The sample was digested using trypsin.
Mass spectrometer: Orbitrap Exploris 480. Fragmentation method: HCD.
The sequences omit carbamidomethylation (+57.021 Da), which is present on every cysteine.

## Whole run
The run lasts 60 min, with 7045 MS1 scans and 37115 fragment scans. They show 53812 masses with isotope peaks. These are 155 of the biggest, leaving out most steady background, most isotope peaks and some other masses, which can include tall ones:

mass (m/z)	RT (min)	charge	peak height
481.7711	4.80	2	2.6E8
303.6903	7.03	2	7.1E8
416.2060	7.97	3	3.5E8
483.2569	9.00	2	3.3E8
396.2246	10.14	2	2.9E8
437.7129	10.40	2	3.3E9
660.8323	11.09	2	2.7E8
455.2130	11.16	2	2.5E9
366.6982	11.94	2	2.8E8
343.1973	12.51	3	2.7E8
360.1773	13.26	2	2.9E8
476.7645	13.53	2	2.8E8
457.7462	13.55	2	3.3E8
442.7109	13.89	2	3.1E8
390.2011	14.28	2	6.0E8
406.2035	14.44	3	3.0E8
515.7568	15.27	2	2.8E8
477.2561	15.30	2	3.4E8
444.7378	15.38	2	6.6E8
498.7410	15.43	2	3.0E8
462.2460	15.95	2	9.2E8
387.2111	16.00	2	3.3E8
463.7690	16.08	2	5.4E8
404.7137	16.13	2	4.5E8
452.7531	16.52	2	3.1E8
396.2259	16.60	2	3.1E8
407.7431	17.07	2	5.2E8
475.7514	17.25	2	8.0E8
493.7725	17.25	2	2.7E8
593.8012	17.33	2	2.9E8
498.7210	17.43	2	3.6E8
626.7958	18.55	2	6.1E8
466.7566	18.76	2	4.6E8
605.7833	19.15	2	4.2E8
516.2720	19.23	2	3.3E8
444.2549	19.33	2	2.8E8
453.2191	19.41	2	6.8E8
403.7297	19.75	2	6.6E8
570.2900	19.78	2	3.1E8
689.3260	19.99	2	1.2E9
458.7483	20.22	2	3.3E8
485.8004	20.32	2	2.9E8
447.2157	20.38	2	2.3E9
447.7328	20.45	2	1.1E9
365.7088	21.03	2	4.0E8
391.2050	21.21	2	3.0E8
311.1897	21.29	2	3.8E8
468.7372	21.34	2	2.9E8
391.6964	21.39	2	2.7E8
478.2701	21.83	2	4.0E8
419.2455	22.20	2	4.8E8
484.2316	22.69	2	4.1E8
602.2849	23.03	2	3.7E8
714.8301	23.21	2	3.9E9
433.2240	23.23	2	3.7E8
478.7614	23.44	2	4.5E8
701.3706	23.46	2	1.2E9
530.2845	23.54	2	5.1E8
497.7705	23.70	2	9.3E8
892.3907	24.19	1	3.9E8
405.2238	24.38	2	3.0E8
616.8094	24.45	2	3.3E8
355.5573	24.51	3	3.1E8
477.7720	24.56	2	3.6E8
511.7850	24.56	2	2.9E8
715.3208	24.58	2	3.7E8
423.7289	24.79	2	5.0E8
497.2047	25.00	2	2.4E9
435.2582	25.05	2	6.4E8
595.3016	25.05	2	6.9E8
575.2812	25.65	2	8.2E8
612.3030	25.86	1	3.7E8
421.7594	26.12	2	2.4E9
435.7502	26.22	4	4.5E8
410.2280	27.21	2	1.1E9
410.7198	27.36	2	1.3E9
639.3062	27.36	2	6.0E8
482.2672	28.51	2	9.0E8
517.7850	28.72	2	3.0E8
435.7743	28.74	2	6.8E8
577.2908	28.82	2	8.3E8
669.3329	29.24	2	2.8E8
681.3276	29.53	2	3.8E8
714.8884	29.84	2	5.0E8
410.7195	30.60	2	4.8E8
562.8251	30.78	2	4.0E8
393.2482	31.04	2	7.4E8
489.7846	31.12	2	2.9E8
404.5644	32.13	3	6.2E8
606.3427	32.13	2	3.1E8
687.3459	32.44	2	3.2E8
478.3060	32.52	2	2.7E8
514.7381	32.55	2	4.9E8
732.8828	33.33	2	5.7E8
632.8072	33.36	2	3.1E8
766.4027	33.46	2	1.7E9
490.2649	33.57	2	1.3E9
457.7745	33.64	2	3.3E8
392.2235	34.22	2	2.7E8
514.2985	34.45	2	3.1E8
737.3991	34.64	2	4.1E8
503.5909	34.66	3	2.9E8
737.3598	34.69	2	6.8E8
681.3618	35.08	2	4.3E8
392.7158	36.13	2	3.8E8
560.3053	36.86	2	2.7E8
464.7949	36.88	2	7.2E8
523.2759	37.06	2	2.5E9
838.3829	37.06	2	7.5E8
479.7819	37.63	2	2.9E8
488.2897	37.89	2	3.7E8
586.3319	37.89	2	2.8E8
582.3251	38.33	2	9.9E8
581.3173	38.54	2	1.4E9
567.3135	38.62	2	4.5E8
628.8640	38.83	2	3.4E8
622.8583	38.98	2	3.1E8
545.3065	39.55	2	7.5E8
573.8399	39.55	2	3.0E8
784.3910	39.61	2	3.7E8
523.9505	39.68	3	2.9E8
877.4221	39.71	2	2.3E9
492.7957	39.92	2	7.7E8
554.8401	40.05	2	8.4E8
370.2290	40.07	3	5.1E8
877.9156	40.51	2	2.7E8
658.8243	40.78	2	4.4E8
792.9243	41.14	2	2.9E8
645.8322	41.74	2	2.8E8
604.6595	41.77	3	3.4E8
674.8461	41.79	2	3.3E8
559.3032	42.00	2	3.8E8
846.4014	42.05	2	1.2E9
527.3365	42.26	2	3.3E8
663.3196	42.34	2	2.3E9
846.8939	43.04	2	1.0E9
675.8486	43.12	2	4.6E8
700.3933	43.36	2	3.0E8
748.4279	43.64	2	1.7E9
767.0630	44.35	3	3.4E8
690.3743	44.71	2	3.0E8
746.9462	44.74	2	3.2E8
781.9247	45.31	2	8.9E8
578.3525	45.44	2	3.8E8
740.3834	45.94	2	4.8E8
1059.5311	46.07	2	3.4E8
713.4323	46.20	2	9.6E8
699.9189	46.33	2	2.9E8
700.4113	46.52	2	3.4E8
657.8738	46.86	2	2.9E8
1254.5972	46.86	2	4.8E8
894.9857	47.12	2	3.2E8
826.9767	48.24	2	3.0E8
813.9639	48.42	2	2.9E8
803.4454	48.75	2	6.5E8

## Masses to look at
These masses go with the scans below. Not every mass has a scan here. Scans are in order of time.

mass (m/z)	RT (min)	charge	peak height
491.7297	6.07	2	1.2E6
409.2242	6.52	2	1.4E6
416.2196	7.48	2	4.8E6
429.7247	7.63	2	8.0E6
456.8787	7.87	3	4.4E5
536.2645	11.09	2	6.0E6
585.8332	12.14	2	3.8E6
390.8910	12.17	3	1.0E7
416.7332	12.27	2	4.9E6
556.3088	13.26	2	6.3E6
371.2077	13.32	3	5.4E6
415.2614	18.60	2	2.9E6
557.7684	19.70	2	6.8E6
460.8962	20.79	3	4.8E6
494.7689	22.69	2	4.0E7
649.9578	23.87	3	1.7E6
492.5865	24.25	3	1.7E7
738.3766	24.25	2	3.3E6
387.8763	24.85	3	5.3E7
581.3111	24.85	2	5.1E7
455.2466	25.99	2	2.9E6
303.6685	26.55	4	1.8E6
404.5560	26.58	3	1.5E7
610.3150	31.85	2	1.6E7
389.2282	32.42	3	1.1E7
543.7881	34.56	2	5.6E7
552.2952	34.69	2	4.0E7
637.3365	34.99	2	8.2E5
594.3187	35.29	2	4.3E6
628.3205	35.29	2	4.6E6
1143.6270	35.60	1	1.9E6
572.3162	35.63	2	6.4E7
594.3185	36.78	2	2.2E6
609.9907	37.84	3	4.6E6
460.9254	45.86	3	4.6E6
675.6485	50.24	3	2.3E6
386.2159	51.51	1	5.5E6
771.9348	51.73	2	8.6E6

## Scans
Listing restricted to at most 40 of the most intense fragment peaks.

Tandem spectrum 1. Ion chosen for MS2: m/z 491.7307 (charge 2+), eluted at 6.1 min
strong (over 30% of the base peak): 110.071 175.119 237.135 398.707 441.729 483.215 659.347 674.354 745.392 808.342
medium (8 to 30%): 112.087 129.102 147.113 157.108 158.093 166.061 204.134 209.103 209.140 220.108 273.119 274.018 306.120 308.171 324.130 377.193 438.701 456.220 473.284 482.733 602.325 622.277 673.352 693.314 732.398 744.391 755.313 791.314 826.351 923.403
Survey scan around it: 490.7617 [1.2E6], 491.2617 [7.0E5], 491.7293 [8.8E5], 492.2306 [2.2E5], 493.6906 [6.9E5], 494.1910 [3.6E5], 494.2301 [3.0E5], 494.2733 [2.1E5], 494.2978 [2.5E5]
Peaks accounted for:
- R-17 immonium, 112.09
- y1-18, 157.11
- y1-17, 158.09
- y1, 175.12
- y2-17, 273.12
- precursor-17^2+, 483.22
- b5, 622.28
- b6, 693.31
- y6, 755.31
- b7-17, 791.31
- b7, 808.34
- y7, 826.35
Match: RACYAADR
Estimated confidence: confident

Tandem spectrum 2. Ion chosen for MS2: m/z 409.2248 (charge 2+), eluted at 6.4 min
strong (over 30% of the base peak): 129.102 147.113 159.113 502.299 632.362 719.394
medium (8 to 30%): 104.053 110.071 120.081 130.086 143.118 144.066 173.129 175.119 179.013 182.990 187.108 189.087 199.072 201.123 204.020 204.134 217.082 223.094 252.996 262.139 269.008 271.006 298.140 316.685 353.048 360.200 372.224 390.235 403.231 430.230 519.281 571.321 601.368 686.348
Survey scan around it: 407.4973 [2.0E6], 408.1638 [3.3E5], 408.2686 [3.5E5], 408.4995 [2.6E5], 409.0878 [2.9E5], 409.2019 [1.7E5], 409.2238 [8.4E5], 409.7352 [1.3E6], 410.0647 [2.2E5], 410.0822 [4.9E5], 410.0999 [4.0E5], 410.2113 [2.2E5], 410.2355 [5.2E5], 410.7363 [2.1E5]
Peaks accounted for:
- y1-18, 129.10
- y1-17, 130.09
- y1, 147.11
- y2-17, 187.11
- a2, 189.09
- b2-18, 199.07
- y2, 204.13
- b2, 217.08
- b3-18, 298.14
- y4, 403.23
- y5, 502.30
- y6, 601.37
Match: DTVVAQGK
Estimated confidence: confident

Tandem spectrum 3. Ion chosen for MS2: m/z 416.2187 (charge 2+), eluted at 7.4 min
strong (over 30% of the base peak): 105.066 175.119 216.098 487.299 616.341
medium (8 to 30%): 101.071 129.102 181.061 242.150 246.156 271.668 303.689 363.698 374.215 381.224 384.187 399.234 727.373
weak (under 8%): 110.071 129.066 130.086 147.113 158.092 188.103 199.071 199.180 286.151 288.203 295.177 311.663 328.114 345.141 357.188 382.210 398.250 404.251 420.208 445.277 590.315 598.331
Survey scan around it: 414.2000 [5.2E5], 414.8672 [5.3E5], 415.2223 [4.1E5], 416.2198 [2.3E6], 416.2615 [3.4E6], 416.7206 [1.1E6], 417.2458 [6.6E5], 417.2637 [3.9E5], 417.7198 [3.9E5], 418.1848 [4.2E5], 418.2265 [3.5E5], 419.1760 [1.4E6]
Peaks accounted for:
- Q immonium, 101.07
- y1-17, 158.09
- y1, 175.12
- a2, 188.10
- b2-17, 199.07
- b2, 216.10
- internal-LQ, 242.15
- y2, 246.16
- b3-17, 328.11
- b3, 345.14
- y3-17, 357.19
- y6-18^2+, 363.70
- y3, 374.22
- y4, 487.30
- y5-18, 598.33
- y5, 616.34
- y6-17, 727.37
Match: SQELQAR
Estimated confidence: fairly confident

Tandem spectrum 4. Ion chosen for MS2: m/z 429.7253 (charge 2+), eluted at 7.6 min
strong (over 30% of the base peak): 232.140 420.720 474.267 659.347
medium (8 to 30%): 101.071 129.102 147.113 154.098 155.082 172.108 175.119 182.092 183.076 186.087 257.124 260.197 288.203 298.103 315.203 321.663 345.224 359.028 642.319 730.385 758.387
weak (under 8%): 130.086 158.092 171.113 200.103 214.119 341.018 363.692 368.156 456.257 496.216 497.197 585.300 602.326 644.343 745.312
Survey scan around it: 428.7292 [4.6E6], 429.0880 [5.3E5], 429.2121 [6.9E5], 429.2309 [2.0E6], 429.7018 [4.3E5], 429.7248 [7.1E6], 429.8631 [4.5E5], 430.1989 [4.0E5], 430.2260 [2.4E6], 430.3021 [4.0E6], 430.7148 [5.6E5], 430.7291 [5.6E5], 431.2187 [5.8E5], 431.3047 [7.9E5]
Peaks accounted for:
- a1, 101.07
- y1-17, 158.09
- internal-IG, 171.11
- a2, 172.11
- y1, 175.12
- b2-18, 182.09
- b2-17, 183.08
- internal-GQ, 186.09
- b2, 200.10
- y2, 232.14
- b3, 257.12
- y6-17^2+, 321.66
- y3, 345.22
- b4-17, 368.16
- precursor-18^2+, 420.72
- y4-18, 456.26
- y4, 474.27
- b5-18, 496.22
- b5-17, 497.20
- y5-17, 585.30
- y5, 602.33
- y6-17, 642.32
- y6, 659.35
- y7, 730.39
Match: QAGQEIGR
Estimated confidence: confident

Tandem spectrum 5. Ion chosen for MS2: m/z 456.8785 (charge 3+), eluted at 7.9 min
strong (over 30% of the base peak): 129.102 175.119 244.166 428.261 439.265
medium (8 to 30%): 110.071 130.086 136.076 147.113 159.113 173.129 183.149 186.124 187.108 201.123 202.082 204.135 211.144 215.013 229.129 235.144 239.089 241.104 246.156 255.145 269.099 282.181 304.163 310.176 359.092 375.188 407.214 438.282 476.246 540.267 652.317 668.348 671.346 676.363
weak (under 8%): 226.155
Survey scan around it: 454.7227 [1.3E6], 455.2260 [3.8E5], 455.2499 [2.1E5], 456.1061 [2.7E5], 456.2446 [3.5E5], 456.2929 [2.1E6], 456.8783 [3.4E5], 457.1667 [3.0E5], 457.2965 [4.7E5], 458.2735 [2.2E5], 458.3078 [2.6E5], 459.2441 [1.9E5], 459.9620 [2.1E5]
Peaks accounted for:
- H immonium, 110.07
- y1-18, 129.10
- y1-17, 130.09
- Y immonium, 136.08
- y1, 147.11
- a2, 173.13
- b2, 201.12
- y2, 310.18
Match: LSNSSM[+15.9949]NTAHYK
Estimated confidence: tentative

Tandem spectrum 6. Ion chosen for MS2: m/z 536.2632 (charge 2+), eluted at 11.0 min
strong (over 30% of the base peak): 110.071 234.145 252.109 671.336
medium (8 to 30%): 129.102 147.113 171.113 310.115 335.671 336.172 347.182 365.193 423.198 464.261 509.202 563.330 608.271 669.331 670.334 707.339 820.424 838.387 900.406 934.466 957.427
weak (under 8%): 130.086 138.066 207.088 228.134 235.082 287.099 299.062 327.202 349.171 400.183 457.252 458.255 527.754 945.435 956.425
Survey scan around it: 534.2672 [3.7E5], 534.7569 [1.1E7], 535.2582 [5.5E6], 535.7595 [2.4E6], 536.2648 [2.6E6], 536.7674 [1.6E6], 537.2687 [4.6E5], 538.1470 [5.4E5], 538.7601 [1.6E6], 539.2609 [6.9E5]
Peaks accounted for:
- H immonium, 110.07
- y1-18, 129.10
- y1-17, 130.09
- y1, 147.11
- y2, 234.15
- b2-17, 235.08
- b2, 252.11
- internal-NIV, 327.20
- b3-18, 347.18
- y3, 349.17
- b3, 365.19
- b4, 464.26
- y4, 509.20
- precursor-17^2+, 527.75
- b5, 563.33
- y5, 608.27
- y6, 707.34
- y7, 820.42
- b7, 838.39
- y8, 934.47
Match: HNIVVCDSK
Estimated confidence: fairly confident
Likely also present: LGGGDPDANPR (2+), giving b2 171.11, b3 228.13, b5 400.18, y4 457.25, y6 669.33

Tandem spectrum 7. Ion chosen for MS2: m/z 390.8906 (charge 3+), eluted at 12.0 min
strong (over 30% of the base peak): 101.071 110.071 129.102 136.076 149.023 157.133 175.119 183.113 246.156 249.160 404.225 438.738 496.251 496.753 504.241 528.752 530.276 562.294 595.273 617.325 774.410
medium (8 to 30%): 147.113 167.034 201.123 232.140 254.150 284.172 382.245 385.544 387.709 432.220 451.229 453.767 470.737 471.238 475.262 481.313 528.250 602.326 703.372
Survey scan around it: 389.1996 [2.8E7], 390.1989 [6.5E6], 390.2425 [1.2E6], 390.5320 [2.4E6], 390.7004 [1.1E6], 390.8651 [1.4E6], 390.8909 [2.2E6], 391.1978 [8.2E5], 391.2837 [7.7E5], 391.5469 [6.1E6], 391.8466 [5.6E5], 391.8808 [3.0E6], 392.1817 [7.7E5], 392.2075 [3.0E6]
Peaks accounted for:
- Q immonium, 101.07
- y1, 175.12
- b4-17^2+, 183.11
- b4, 382.25
- y4, 404.23
- y5, 475.26
- b5, 481.31
- y6, 562.29
Match: KVPGVQSAGATR
Estimated confidence: confident

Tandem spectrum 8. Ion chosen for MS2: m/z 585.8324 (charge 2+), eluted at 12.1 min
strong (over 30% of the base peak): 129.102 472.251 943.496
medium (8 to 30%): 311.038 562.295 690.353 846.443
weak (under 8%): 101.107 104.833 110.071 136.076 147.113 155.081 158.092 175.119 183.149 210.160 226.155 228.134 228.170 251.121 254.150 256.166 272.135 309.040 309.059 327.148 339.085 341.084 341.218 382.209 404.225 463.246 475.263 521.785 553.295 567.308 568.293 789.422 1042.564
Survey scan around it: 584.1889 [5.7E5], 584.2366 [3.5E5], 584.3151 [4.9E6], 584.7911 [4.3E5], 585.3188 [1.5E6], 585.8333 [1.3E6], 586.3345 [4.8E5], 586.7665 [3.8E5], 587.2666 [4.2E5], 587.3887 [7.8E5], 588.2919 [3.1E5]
Same neutral mass as scan 7, in a different charge state and at about the same time. The peaks in common include that scan's y1, y4, y5 and y6.
Peaks accounted for:
- a1, 101.11
- internal-PG, 155.08
- y1-17, 158.09
- y1, 175.12
- b2-18, 210.16
- internal-VQ, 228.13
- b2, 228.17
- internal-VPG, 254.15
- internal-PGVQ, 382.21
- y4, 404.23
- y10-18^2+, 463.25
- y10^2+, 472.25
- y5, 475.26
- y11^2+, 521.79
- y6, 562.30
- y7, 690.35
- y8, 789.42
- y9, 846.44
- y10, 943.50
- y11, 1042.56
Match: KVPGVQSAGATR
Estimated confidence: confident

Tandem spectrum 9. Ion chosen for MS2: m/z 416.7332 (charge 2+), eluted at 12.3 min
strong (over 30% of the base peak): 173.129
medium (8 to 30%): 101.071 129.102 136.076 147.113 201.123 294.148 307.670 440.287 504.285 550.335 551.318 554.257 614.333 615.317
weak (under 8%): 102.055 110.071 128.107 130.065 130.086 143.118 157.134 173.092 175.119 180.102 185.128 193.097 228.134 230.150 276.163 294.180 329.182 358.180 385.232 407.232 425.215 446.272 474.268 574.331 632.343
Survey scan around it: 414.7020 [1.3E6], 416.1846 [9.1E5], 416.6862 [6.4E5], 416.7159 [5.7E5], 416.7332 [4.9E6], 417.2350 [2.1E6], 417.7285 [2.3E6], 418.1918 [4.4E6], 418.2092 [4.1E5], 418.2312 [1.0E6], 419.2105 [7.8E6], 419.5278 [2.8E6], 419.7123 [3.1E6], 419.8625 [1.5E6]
Peaks accounted for:
- Q immonium, 101.07
- y1-18, 129.10
- y1-17, 130.09
- y1, 147.11
- a2, 173.13
- b2, 201.12
- internal-VQ, 228.13
- y2-64, 230.15
- y2, 294.15
- b3, 329.18
- internal-PLM[+15.9949], 358.18
- y3, 407.23
- y4-64, 440.29
- y4, 504.29
- y5-17, 615.32
- y5, 632.34
Match: TVQPLM[+15.9949]K
Estimated confidence: confident

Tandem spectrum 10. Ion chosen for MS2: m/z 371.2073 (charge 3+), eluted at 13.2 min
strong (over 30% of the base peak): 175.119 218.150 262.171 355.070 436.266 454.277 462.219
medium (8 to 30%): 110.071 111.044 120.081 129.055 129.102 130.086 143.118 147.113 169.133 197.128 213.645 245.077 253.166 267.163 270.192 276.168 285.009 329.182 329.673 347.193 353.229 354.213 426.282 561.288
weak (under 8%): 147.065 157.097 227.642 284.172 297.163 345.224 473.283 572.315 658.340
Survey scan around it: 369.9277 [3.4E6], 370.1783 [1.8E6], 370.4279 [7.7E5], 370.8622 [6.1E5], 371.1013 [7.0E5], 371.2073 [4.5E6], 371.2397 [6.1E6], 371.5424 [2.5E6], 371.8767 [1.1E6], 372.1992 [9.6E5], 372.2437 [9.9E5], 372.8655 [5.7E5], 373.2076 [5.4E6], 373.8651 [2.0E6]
Peaks accounted for:
- y1-18, 129.10
- y1-17, 130.09
- y1, 147.11
- internal-PV-28, 169.13
- b3-18^2+, 175.12
- internal-PV, 197.13
- y2, 218.15
- b4^2+, 227.64
- internal-DE, 245.08
- b2-17, 253.17
- b5-18^2+, 267.16
- b2, 270.19
- b5^2+, 276.17
- y3-18, 329.18
- y6^2+, 329.67
- y3, 347.19
- a4, 426.28
- b4-18, 436.27
- b4, 454.28
- y4, 462.22
- y5, 561.29
- y6, 658.34
Match: LRPSPVDEAK
Estimated confidence: confident

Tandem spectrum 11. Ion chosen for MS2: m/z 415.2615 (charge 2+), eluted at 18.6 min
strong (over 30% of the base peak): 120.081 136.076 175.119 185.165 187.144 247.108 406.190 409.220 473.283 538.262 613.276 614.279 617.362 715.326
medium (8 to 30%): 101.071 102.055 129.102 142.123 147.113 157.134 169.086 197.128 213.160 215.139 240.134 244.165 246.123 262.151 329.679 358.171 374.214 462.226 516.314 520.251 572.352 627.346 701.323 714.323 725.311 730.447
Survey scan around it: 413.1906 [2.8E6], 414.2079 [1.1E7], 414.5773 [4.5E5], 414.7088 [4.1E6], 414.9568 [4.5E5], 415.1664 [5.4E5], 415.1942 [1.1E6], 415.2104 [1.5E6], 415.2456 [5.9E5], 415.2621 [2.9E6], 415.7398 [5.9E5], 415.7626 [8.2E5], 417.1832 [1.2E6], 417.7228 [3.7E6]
Peaks accounted for:
- Q immonium, 101.07
- y1-18, 129.10
- y1, 147.11
- a2, 185.17
- b2, 213.16
- internal-TGAQ, 358.17
- y5, 516.31
- y6, 617.36
- y7, 730.45
Match: VLTGAQLK
Estimated confidence: fairly confident

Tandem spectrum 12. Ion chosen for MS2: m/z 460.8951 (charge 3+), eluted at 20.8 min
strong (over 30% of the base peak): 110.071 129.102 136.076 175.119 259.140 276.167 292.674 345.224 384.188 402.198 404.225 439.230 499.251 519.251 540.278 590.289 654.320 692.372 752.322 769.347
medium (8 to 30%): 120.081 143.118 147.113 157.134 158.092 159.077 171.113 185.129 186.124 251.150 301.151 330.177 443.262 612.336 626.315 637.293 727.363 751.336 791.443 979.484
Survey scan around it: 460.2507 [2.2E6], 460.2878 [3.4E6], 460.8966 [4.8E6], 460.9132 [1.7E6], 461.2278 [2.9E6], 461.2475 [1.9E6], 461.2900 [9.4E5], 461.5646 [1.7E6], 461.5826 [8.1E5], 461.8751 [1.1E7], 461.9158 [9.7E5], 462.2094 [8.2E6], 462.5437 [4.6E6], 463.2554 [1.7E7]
Peaks accounted for:
- Y immonium, 136.08
- y1-17, 158.09
- b2, 159.08
- y1, 175.12
- internal-GK, 186.12
- y2-17, 259.14
- y2, 276.17
- internal-GKD, 301.15
- b4-18, 384.19
- b4, 402.20
- y3, 439.23
- b5, 499.25
- y4, 540.28
- b6, 612.34
- y5-17, 637.29
- y5, 654.32
- b7, 727.36
- y6-18, 751.34
- y6-17, 752.32
- y6, 769.35
- y8, 979.48
Match: TGKDPLDNTYTR
Estimated confidence: confident

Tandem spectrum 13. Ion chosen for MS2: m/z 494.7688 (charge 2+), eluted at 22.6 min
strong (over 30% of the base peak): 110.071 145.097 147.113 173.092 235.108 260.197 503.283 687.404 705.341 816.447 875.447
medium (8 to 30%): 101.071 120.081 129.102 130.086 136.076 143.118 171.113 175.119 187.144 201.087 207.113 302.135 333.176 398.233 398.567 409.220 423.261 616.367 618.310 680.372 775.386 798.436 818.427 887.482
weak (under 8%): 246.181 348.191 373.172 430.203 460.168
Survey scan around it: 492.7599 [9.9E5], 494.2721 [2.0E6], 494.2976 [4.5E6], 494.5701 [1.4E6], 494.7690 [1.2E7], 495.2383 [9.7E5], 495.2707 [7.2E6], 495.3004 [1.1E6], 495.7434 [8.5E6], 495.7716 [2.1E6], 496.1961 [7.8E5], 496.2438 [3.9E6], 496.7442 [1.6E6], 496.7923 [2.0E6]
Peaks accounted for:
- y1-18, 129.10
- y1-17, 130.09
- internal-LG-28, 143.12
- a2, 145.10
- y1, 147.11
- internal-LG, 171.11
- b2, 173.09
- internal-AE, 201.09
- b3, 302.14
- y3, 333.18
- b4, 373.17
- y5, 503.28
- y6, 616.37
- y7, 687.40
- y8-18, 798.44
- y8, 816.45
- y9, 887.48
Match: TAEALGLGEK
Estimated confidence: confident

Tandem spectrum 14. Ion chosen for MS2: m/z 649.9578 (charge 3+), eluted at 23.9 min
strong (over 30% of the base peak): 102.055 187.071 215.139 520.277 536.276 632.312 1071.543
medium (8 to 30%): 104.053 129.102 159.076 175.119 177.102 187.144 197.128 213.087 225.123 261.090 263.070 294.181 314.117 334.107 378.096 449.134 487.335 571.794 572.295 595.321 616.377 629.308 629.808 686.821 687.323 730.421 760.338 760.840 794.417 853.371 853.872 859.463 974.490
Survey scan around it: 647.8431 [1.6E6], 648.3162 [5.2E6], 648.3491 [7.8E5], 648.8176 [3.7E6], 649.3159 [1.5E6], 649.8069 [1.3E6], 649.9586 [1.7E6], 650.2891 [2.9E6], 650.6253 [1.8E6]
Peaks accounted for:
- a1, 102.06
- M immonium, 104.05
- internal-GE-28, 159.08
- y1, 175.12
- internal-GE, 187.07
- internal-PD, 213.09
- a2, 215.14
- b2-18, 225.12
- internal-M[+15.9949]D, 263.07
- internal-GEM[+15.9949], 334.11
- internal-M[+15.9949]DD, 378.10
- internal-GEM[+15.9949]D, 449.13
- y4, 487.34
- y9^2+, 536.28
- y10^2+, 571.79
- y10^2+ isotope, 572.30
- y5, 616.38
- y11^2+, 629.31
- y11^2+ isotope, 629.81
- y12^2+, 686.82
- y12^2+ isotope, 687.32
- y6, 730.42
- y13^2+, 760.34
- y15^2+, 853.37
- y7, 859.46
- y8, 974.49
- y9, 1071.54
Match: ELGEM[+15.9949]DDAPDENEALKR
Estimated confidence: confident

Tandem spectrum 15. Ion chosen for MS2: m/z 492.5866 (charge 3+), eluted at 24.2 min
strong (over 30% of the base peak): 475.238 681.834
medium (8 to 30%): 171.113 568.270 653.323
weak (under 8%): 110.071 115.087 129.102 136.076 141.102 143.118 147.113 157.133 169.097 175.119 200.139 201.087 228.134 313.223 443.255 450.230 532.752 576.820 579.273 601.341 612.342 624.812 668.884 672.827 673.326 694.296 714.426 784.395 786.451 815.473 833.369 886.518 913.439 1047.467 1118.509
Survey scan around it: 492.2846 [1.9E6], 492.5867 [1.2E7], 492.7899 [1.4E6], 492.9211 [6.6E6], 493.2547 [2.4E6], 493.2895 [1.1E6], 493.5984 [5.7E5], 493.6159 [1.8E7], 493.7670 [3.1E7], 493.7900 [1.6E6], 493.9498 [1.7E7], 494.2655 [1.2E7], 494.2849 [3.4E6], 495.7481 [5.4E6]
Peaks accounted for:
- a2, 143.12
- b2, 171.11
- y1, 175.12
- a3, 200.14
- b3, 228.13
- y4, 450.23
- y8^2+, 475.24
- y9^2+, 532.75
- y10^2+, 568.27
- y5, 579.27
- y11^2+, 624.81
- y12^2+, 653.32
- y13-18^2+, 672.83
- y13-17^2+, 673.33
- y13^2+, 681.83
- y6, 694.30
- y7-17, 833.37
- y9-17, 1047.47
- y10-17, 1118.51
Match: IGGIADVRDETSSR
Estimated confidence: confident

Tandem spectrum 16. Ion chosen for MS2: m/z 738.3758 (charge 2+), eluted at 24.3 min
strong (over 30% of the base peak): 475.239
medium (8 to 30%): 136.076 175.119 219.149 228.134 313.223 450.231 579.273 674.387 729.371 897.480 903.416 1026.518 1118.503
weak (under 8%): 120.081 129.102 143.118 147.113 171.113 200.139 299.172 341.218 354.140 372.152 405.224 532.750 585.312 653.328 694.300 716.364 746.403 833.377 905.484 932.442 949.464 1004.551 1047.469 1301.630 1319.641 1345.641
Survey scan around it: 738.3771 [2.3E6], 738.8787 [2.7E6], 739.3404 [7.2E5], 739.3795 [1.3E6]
Same neutral mass as scan 15, in a different charge state and at about the same time. Recurring here: that scan's b3, y1, y4, y5, y6, y8^2+, y9^2+ and y12^2+.
Peaks accounted for:
- a2, 143.12
- b2, 171.11
- y1, 175.12
- a3, 200.14
- b3, 228.13
- internal-GGIA, 299.17
- a4, 313.22
- b4, 341.22
- y4, 450.23
- y8^2+, 475.24
- y9^2+, 532.75
- y5, 579.27
- y12^2+, 653.33
- y6, 694.30
- precursor-18^2+, 729.37
- y7-17, 833.38
- b9, 897.48
- y8-17, 932.44
- y8, 949.46
- b10, 1026.52
- y9-17, 1047.47
- y10-17, 1118.50
- b13, 1301.63
- y13-17, 1345.64
Match: IGGIADVRDETSSR
Estimated confidence: confident

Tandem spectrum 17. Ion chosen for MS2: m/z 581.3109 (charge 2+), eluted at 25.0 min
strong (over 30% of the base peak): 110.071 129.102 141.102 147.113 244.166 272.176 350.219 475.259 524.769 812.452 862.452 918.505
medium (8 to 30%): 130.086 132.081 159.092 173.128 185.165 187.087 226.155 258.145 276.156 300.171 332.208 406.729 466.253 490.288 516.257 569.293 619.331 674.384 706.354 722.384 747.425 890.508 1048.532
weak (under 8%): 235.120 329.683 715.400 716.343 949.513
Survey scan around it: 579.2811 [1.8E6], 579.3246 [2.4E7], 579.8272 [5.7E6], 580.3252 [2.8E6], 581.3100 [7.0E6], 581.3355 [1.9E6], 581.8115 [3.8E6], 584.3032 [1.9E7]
Peaks accounted for:
- y1-18, 129.10
- y1-17, 130.09
- y1, 147.11
- W immonium, 159.09
- y2-18, 258.15
- a2, 272.18
- y2, 276.16
- b2, 300.17
- y4, 490.29
- y8-17^2+, 516.26
- y8^2+, 524.77
- y5, 619.33
- y6, 747.43
- y7, 862.45
- y8, 1048.53
Match: LWDKETLEK
Estimated confidence: confident

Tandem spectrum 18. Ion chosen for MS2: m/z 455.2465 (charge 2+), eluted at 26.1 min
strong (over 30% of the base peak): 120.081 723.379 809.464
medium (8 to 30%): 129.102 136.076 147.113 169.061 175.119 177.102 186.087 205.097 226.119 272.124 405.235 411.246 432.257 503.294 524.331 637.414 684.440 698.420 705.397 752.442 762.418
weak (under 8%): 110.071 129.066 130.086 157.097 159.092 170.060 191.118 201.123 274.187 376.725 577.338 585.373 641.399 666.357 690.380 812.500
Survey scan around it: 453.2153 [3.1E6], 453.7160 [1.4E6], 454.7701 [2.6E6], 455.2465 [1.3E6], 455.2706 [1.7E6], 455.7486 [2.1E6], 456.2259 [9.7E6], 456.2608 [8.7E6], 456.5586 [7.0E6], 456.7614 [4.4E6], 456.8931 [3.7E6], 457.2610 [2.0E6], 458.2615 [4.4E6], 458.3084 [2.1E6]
Peaks accounted for:
- F immonium, 120.08
- y1-18, 129.10
- y1-17, 130.09
- y1, 147.11
- a2, 177.10
- internal-GGA, 186.09
- b2, 205.10
- y5, 577.34
- y7-64, 641.40
- y8-64, 698.42
- y7, 705.40
- y8, 762.42
Match: FGGALM[+15.9949]AVK
Estimated confidence: confident
Likely also present: VGDLLHVR (2+), giving b2 157.10, y1 175.12, b3 272.12, y2 274.19, y3 411.25, y4 524.33, y5 637.41, y6 752.44, y7 809.46

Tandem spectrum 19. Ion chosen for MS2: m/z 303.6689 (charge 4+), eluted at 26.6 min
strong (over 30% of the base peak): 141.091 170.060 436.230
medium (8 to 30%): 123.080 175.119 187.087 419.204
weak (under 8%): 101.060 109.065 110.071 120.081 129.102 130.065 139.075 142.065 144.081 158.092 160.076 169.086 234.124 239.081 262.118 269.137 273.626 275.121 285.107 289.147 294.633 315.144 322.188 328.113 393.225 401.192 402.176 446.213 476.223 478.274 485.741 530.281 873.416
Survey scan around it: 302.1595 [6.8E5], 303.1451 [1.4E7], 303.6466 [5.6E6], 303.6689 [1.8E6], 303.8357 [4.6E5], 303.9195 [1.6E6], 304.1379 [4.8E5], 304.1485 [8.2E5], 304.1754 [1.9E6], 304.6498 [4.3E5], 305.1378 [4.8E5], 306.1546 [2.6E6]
Peaks accounted for:
- H immonium, 110.07
- F immonium, 120.08
- y1-17, 158.09
- y1, 175.12
- y5^2+, 322.19
- y3, 393.23
- y8^2+, 485.74
- y4, 530.28
- y7, 873.42
Match: IKPDDIHFAR
Estimated confidence: fairly confident

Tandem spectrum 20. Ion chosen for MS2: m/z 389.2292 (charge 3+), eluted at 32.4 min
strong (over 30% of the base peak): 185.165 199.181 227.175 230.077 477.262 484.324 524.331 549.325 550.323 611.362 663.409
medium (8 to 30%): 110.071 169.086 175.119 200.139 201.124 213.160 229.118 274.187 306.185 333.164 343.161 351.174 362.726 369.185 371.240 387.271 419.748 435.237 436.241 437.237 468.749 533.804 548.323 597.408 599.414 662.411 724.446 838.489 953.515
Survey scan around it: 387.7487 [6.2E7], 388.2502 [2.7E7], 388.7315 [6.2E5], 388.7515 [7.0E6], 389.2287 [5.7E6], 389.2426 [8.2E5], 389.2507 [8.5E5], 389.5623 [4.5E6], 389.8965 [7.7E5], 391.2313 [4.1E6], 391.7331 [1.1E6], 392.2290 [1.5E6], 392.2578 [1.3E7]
Peaks accounted for:
- H immonium, 110.07
- y1, 175.12
- a2, 185.17
- internal-IS, 201.12
- b2, 213.16
- internal-LD, 229.12
- internal-DN, 230.08
- y2, 274.19
- y5^2+, 306.19
- internal-LDN, 343.16
- y6^2+, 362.73
- y3, 387.27
- y7^2+, 419.75
- y8-17^2+, 468.75
- y8^2+, 477.26
- y4, 524.33
- y9^2+, 533.80
- y5, 611.36
- y6, 724.45
- y7, 838.49
- y8, 953.52
Match: VLDNISHIVR
Estimated confidence: confident

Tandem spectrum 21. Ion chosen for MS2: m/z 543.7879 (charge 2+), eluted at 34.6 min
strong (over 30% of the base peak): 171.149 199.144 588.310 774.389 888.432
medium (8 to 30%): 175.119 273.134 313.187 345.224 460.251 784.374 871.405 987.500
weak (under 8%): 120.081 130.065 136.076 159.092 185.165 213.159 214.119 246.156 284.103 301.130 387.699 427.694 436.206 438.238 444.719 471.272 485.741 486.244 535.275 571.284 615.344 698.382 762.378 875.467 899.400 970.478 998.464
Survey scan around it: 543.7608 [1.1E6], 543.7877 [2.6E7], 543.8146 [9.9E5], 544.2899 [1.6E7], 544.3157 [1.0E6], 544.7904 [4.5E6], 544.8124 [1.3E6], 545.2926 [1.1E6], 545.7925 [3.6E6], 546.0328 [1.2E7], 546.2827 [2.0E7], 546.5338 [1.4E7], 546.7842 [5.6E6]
Peaks accounted for:
- W immonium, 159.09
- a2, 171.15
- y1, 175.12
- b2, 199.14
- internal-VN, 214.12
- y2, 246.16
- internal-NW-28, 273.13
- internal-NW, 301.13
- b3, 313.19
- y3, 345.22
- y6^2+, 387.70
- y7-17^2+, 436.21
- y7^2+, 444.72
- y4, 460.25
- y8-17^2+, 485.74
- precursor-17^2+, 535.28
- y5-17, 571.28
- y5, 588.31
- y6, 774.39
- y7-17, 871.41
- y7, 888.43
- y8-17, 970.48
- y8, 987.50
Match: VVNWQDVAR
Estimated confidence: confident

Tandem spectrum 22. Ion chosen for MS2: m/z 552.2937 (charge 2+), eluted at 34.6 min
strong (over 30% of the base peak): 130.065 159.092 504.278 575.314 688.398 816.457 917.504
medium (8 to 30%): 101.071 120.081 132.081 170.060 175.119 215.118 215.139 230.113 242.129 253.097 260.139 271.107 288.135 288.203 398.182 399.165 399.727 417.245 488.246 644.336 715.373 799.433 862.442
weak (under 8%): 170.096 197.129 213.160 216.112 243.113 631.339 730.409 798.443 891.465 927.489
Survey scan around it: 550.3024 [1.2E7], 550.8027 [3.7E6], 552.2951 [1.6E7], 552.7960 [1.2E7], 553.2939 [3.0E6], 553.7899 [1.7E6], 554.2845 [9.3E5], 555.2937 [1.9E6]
Peaks accounted for:
- Q immonium, 101.07
- W immonium, 159.09
- y1, 175.12
- internal-TQ, 230.11
- a2, 260.14
- b2, 288.14
- y2, 288.20
- b3-18, 398.18
- b3-17, 399.17
- y7-18^2+, 399.73
- y3, 417.25
- y4, 504.28
- y5, 575.31
- y6, 688.40
- y7-18, 798.44
- y7-17, 799.43
- y7, 816.46
- y8, 917.50
Match: WTQLASEIR
Estimated confidence: confident
Likely also present: ELFAGVPESR (2+), giving y4 488.25, y6 644.34, y7 715.37, y8 862.44

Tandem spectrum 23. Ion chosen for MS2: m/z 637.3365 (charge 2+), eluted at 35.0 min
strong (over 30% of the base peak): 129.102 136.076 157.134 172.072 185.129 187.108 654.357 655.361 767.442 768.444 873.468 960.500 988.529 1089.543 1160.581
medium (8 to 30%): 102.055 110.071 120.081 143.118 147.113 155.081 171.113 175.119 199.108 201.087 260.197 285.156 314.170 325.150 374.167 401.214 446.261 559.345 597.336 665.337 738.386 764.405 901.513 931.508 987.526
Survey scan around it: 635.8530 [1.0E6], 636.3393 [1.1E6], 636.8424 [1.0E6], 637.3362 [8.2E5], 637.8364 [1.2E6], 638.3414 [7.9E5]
Peaks accounted for:
- E immonium, 102.06
- a2, 157.13
- b2, 185.13
- y2, 260.20
- b3, 314.17
- y4, 446.26
- y5, 559.35
- y9, 873.47
- y10, 960.50
- y11, 1089.54
- y12, 1160.58
Match: IAESGGAELADKL
Estimated confidence: confident

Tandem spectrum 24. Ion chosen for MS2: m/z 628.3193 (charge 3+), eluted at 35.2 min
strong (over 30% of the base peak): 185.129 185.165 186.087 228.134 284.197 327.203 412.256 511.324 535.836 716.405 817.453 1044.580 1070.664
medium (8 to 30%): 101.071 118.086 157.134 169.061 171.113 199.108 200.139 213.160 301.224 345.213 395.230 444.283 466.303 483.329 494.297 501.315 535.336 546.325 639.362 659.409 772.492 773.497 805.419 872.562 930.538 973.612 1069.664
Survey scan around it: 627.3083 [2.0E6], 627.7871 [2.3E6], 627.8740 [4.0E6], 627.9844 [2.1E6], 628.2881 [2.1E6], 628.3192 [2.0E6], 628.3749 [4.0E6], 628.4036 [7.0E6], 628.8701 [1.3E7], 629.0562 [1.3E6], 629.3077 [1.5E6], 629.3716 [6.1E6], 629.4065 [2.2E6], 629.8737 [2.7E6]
Peaks accounted for: no assignments
Match: SGLPTDVDMNGNPRRPR picked at isotope +1
Estimated confidence: doubtful
Also possible: LCANM[+15.9949]PAQHGVVAALTGR picked at isotope +1, doubtful

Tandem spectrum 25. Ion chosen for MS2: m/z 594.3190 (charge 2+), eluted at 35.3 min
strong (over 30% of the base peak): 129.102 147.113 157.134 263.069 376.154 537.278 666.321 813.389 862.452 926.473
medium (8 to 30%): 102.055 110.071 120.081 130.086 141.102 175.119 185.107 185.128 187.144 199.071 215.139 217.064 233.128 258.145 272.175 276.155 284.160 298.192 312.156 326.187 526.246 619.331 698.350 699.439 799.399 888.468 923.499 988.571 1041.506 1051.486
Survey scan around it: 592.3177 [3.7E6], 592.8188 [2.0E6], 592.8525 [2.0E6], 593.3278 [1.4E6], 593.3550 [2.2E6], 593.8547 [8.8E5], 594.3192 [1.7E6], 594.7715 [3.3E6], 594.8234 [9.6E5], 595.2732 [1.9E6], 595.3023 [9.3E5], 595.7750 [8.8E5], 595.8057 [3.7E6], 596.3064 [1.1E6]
Compared with scan 17, this peptide measures about 26.02 Da heavier. Recurring here: scan 17's y1, y2, y5 and y7. Shifted by that mass: that scan's b2 to 326.19.
Peaks accounted for:
- E immonium, 102.06
- y1-18, 129.10
- y1-17, 130.09
- y1, 147.11
- y2-18, 258.15
- y2, 276.16
- a2, 298.19
- b2, 326.19
- y5, 619.33
- b5, 698.35
- b6, 799.40
- y7, 862.45
Match: [+26.0157]-LWDKETLEK
Estimated confidence: fairly confident

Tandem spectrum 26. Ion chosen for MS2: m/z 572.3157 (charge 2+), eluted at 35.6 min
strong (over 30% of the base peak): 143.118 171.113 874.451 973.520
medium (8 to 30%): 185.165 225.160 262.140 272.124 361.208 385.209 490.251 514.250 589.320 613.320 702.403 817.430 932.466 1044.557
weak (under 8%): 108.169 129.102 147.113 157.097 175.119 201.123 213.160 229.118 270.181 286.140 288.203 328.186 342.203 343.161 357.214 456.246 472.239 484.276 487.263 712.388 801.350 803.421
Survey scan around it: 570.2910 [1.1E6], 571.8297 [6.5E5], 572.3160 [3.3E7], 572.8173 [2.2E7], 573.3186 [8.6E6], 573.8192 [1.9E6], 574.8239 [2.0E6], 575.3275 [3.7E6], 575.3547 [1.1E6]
Peaks accounted for:
- y1-18, 129.10
- a2, 143.12
- y1, 147.11
- internal-VG, 157.10
- b2, 171.11
- internal-IV-28, 185.17
- internal-DI-28, 201.12
- internal-IV, 213.16
- internal-DI, 229.12
- y2, 262.14
- b3, 270.18
- internal-VGD, 272.12
- internal-GDI, 286.14
- internal-DIV, 328.19
- internal-IVE, 342.20
- internal-AVGD, 343.16
- y3, 361.21
- internal-VGDI, 385.21
- y4-18, 472.24
- y9^2+, 487.26
- y4, 490.25
- y5, 589.32
- y6, 702.40
- y7, 817.43
- y8, 874.45
- y9, 973.52
- y10, 1044.56
Match: VAVGDIVEVDK
Estimated confidence: confident

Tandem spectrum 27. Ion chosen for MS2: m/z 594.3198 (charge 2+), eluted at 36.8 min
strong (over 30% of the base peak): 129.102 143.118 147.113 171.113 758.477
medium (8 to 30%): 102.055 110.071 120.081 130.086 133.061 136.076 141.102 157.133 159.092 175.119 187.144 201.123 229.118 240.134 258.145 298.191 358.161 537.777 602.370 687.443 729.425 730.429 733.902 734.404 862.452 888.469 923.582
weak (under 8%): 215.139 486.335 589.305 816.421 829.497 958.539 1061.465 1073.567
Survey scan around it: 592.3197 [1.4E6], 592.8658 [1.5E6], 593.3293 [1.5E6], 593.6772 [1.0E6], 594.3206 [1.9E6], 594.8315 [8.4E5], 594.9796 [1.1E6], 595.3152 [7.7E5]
Peaks accounted for: no assignments
Match: unknown

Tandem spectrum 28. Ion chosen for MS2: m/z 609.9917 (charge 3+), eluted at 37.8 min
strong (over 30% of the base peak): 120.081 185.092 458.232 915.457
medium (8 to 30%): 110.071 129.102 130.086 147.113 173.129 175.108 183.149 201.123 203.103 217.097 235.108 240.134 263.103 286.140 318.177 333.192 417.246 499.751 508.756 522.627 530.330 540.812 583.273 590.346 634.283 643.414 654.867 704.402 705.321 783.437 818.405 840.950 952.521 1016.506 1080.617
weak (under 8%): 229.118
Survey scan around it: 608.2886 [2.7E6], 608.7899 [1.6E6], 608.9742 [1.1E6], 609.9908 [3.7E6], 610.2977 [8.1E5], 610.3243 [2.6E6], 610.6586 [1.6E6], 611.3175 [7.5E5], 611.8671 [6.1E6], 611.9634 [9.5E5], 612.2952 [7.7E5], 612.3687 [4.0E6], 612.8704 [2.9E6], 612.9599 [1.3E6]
Peaks accounted for:
- H immonium, 110.07
- F immonium, 120.08
- y1-18, 129.10
- y1-17, 130.09
- y1, 147.11
- internal-TV-28, 173.13
- internal-TV, 201.12
- internal-VE, 229.12
- a2, 235.11
- b2, 263.10
- y3, 318.18
- y4, 417.25
- y15^3+, 522.63
- y5, 530.33
- y10^2+, 540.81
- y11^2+, 590.35
- y6, 643.41
- y12^2+, 654.87
- y13^2+, 704.40
- y15^2+, 783.44
- y16^2+, 840.95
- y9, 952.52
- y10, 1080.62
Match: FDGTVEVKDGHLIVNGK
Estimated confidence: confident

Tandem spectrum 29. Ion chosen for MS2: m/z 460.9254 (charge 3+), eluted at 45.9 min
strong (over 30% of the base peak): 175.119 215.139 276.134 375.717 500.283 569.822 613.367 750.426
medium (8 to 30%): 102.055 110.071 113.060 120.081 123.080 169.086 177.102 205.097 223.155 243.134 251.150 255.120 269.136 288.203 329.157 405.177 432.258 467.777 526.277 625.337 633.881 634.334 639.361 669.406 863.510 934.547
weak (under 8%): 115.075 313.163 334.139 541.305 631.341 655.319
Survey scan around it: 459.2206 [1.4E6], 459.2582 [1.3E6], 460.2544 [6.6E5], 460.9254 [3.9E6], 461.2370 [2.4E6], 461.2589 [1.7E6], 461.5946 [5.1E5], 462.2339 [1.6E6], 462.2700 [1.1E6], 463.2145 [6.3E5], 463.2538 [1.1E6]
Peaks accounted for:
- E immonium, 102.06
- H immonium, 110.07
- F immonium, 120.08
- y1, 175.12
- internal-GF-28, 177.10
- internal-GF, 205.10
- a2, 215.14
- internal-IH-28, 223.16
- b2, 243.13
- internal-IH, 251.15
- internal-GFA, 276.13
- internal-EGF, 334.14
- y6^2+, 375.72
- internal-EGFA, 405.18
- y7^2+, 432.26
- y8^2+, 467.78
- y4, 500.28
- y9^2+, 541.31
- y10^2+, 569.82
- y5, 613.37
- y11-18^2+, 625.34
- b6, 631.34
- y6, 750.43
- y7, 863.51
- y8, 934.55
Match: LEGFAIHLPLDR
Estimated confidence: confident

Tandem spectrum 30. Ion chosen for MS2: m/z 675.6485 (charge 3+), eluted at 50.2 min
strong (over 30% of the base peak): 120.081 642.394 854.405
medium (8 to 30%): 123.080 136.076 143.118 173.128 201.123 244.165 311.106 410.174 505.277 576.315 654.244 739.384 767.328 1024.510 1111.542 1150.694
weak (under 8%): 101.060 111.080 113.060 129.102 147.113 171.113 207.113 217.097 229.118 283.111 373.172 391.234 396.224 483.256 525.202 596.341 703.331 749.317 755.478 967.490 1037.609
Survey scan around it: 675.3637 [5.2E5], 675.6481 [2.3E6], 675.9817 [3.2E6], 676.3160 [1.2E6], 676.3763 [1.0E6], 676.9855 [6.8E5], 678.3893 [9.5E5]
Peaks accounted for:
- F immonium, 120.08
- y1-18, 129.10
- Y immonium, 136.08
- internal-GL-28, 143.12
- y1, 147.11
- internal-GL, 171.11
- internal-LD-28, 201.12
- internal-LD, 229.12
- y2, 244.17
- a2, 283.11
- b2, 311.11
- internal-SGLD, 373.17
- y3, 391.23
- b3, 410.17
- y4, 505.28
- b4, 525.20
- y5, 576.32
- b5, 654.24
- b6-64, 703.33
- y6, 739.38
- b6-18, 749.32
- b6, 767.33
- y7, 854.41
- y8, 967.49
- y9, 1024.51
- y10, 1111.54
Match: M[+15.9949]YVDEIFSGLDYANFPK
Estimated confidence: confident

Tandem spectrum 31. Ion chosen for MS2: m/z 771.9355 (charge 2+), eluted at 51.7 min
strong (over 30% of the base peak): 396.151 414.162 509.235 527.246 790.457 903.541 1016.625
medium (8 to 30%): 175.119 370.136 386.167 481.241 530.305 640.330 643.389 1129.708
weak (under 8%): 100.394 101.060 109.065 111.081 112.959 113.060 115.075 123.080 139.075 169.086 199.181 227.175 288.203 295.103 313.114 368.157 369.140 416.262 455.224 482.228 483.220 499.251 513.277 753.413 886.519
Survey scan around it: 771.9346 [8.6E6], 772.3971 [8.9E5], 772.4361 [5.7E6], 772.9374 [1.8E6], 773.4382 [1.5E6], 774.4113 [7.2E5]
Peaks accounted for:
- y1, 175.12
- internal-LL-28, 199.18
- internal-LL, 227.18
- y2, 288.20
- b3-18, 295.10
- b3, 313.11
- a4, 386.17
- b4-18, 396.15
- b4, 414.16
- y3, 416.26
- a5, 499.25
- b5-18, 509.24
- y4-17, 513.28
- b5, 527.25
- y4, 530.31
- b6, 640.33
- y5, 643.39
- b7, 753.41
- y6, 790.46
- y7-17, 886.52
- y7, 903.54
- y8, 1016.63
- y9, 1129.71
Match: [-17.0265]-QSNTLLIFINQIR
Estimated confidence: confident

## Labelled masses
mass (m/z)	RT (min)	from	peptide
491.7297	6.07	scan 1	RACYAADR
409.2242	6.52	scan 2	DTVVAQGK
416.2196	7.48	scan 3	SQELQAR
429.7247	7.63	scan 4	QAGQEIGR
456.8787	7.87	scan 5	LSNSSM[+15.9949]NTAHYK (uncertain)
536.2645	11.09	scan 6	HNIVVCDSK
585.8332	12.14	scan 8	KVPGVQSAGATR
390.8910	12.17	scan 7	KVPGVQSAGATR
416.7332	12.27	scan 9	TVQPLM[+15.9949]K
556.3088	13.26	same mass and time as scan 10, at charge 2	LRPSPVDEAK
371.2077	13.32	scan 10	LRPSPVDEAK
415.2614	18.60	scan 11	VLTGAQLK
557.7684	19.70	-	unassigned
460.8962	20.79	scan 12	TGKDPLDNTYTR
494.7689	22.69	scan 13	TAEALGLGEK
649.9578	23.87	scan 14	ELGEM[+15.9949]DDAPDENEALKR
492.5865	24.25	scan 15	IGGIADVRDETSSR
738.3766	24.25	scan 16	IGGIADVRDETSSR
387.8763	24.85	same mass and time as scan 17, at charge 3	LWDKETLEK
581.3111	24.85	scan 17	LWDKETLEK
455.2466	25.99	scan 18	FGGALM[+15.9949]AVK
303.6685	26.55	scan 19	IKPDDIHFAR
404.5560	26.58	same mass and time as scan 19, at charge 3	IKPDDIHFAR
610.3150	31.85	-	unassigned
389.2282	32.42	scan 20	VLDNISHIVR
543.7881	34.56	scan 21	VVNWQDVAR
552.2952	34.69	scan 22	WTQLASEIR
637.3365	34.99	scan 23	IAESGGAELADKL
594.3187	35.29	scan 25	[+26.0157]-LWDKETLEK
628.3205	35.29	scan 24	SGLPTDVDMNGNPRRPR picked at isotope +1 (only a guess)
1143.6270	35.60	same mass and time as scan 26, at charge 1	VAVGDIVEVDK
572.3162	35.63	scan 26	VAVGDIVEVDK
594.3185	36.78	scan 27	unassigned
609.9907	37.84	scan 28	FDGTVEVKDGHLIVNGK
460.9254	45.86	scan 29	LEGFAIHLPLDR
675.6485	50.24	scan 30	M[+15.9949]YVDEIFSGLDYANFPK
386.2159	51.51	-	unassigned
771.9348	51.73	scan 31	[-17.0265]-QSNTLLIFINQIR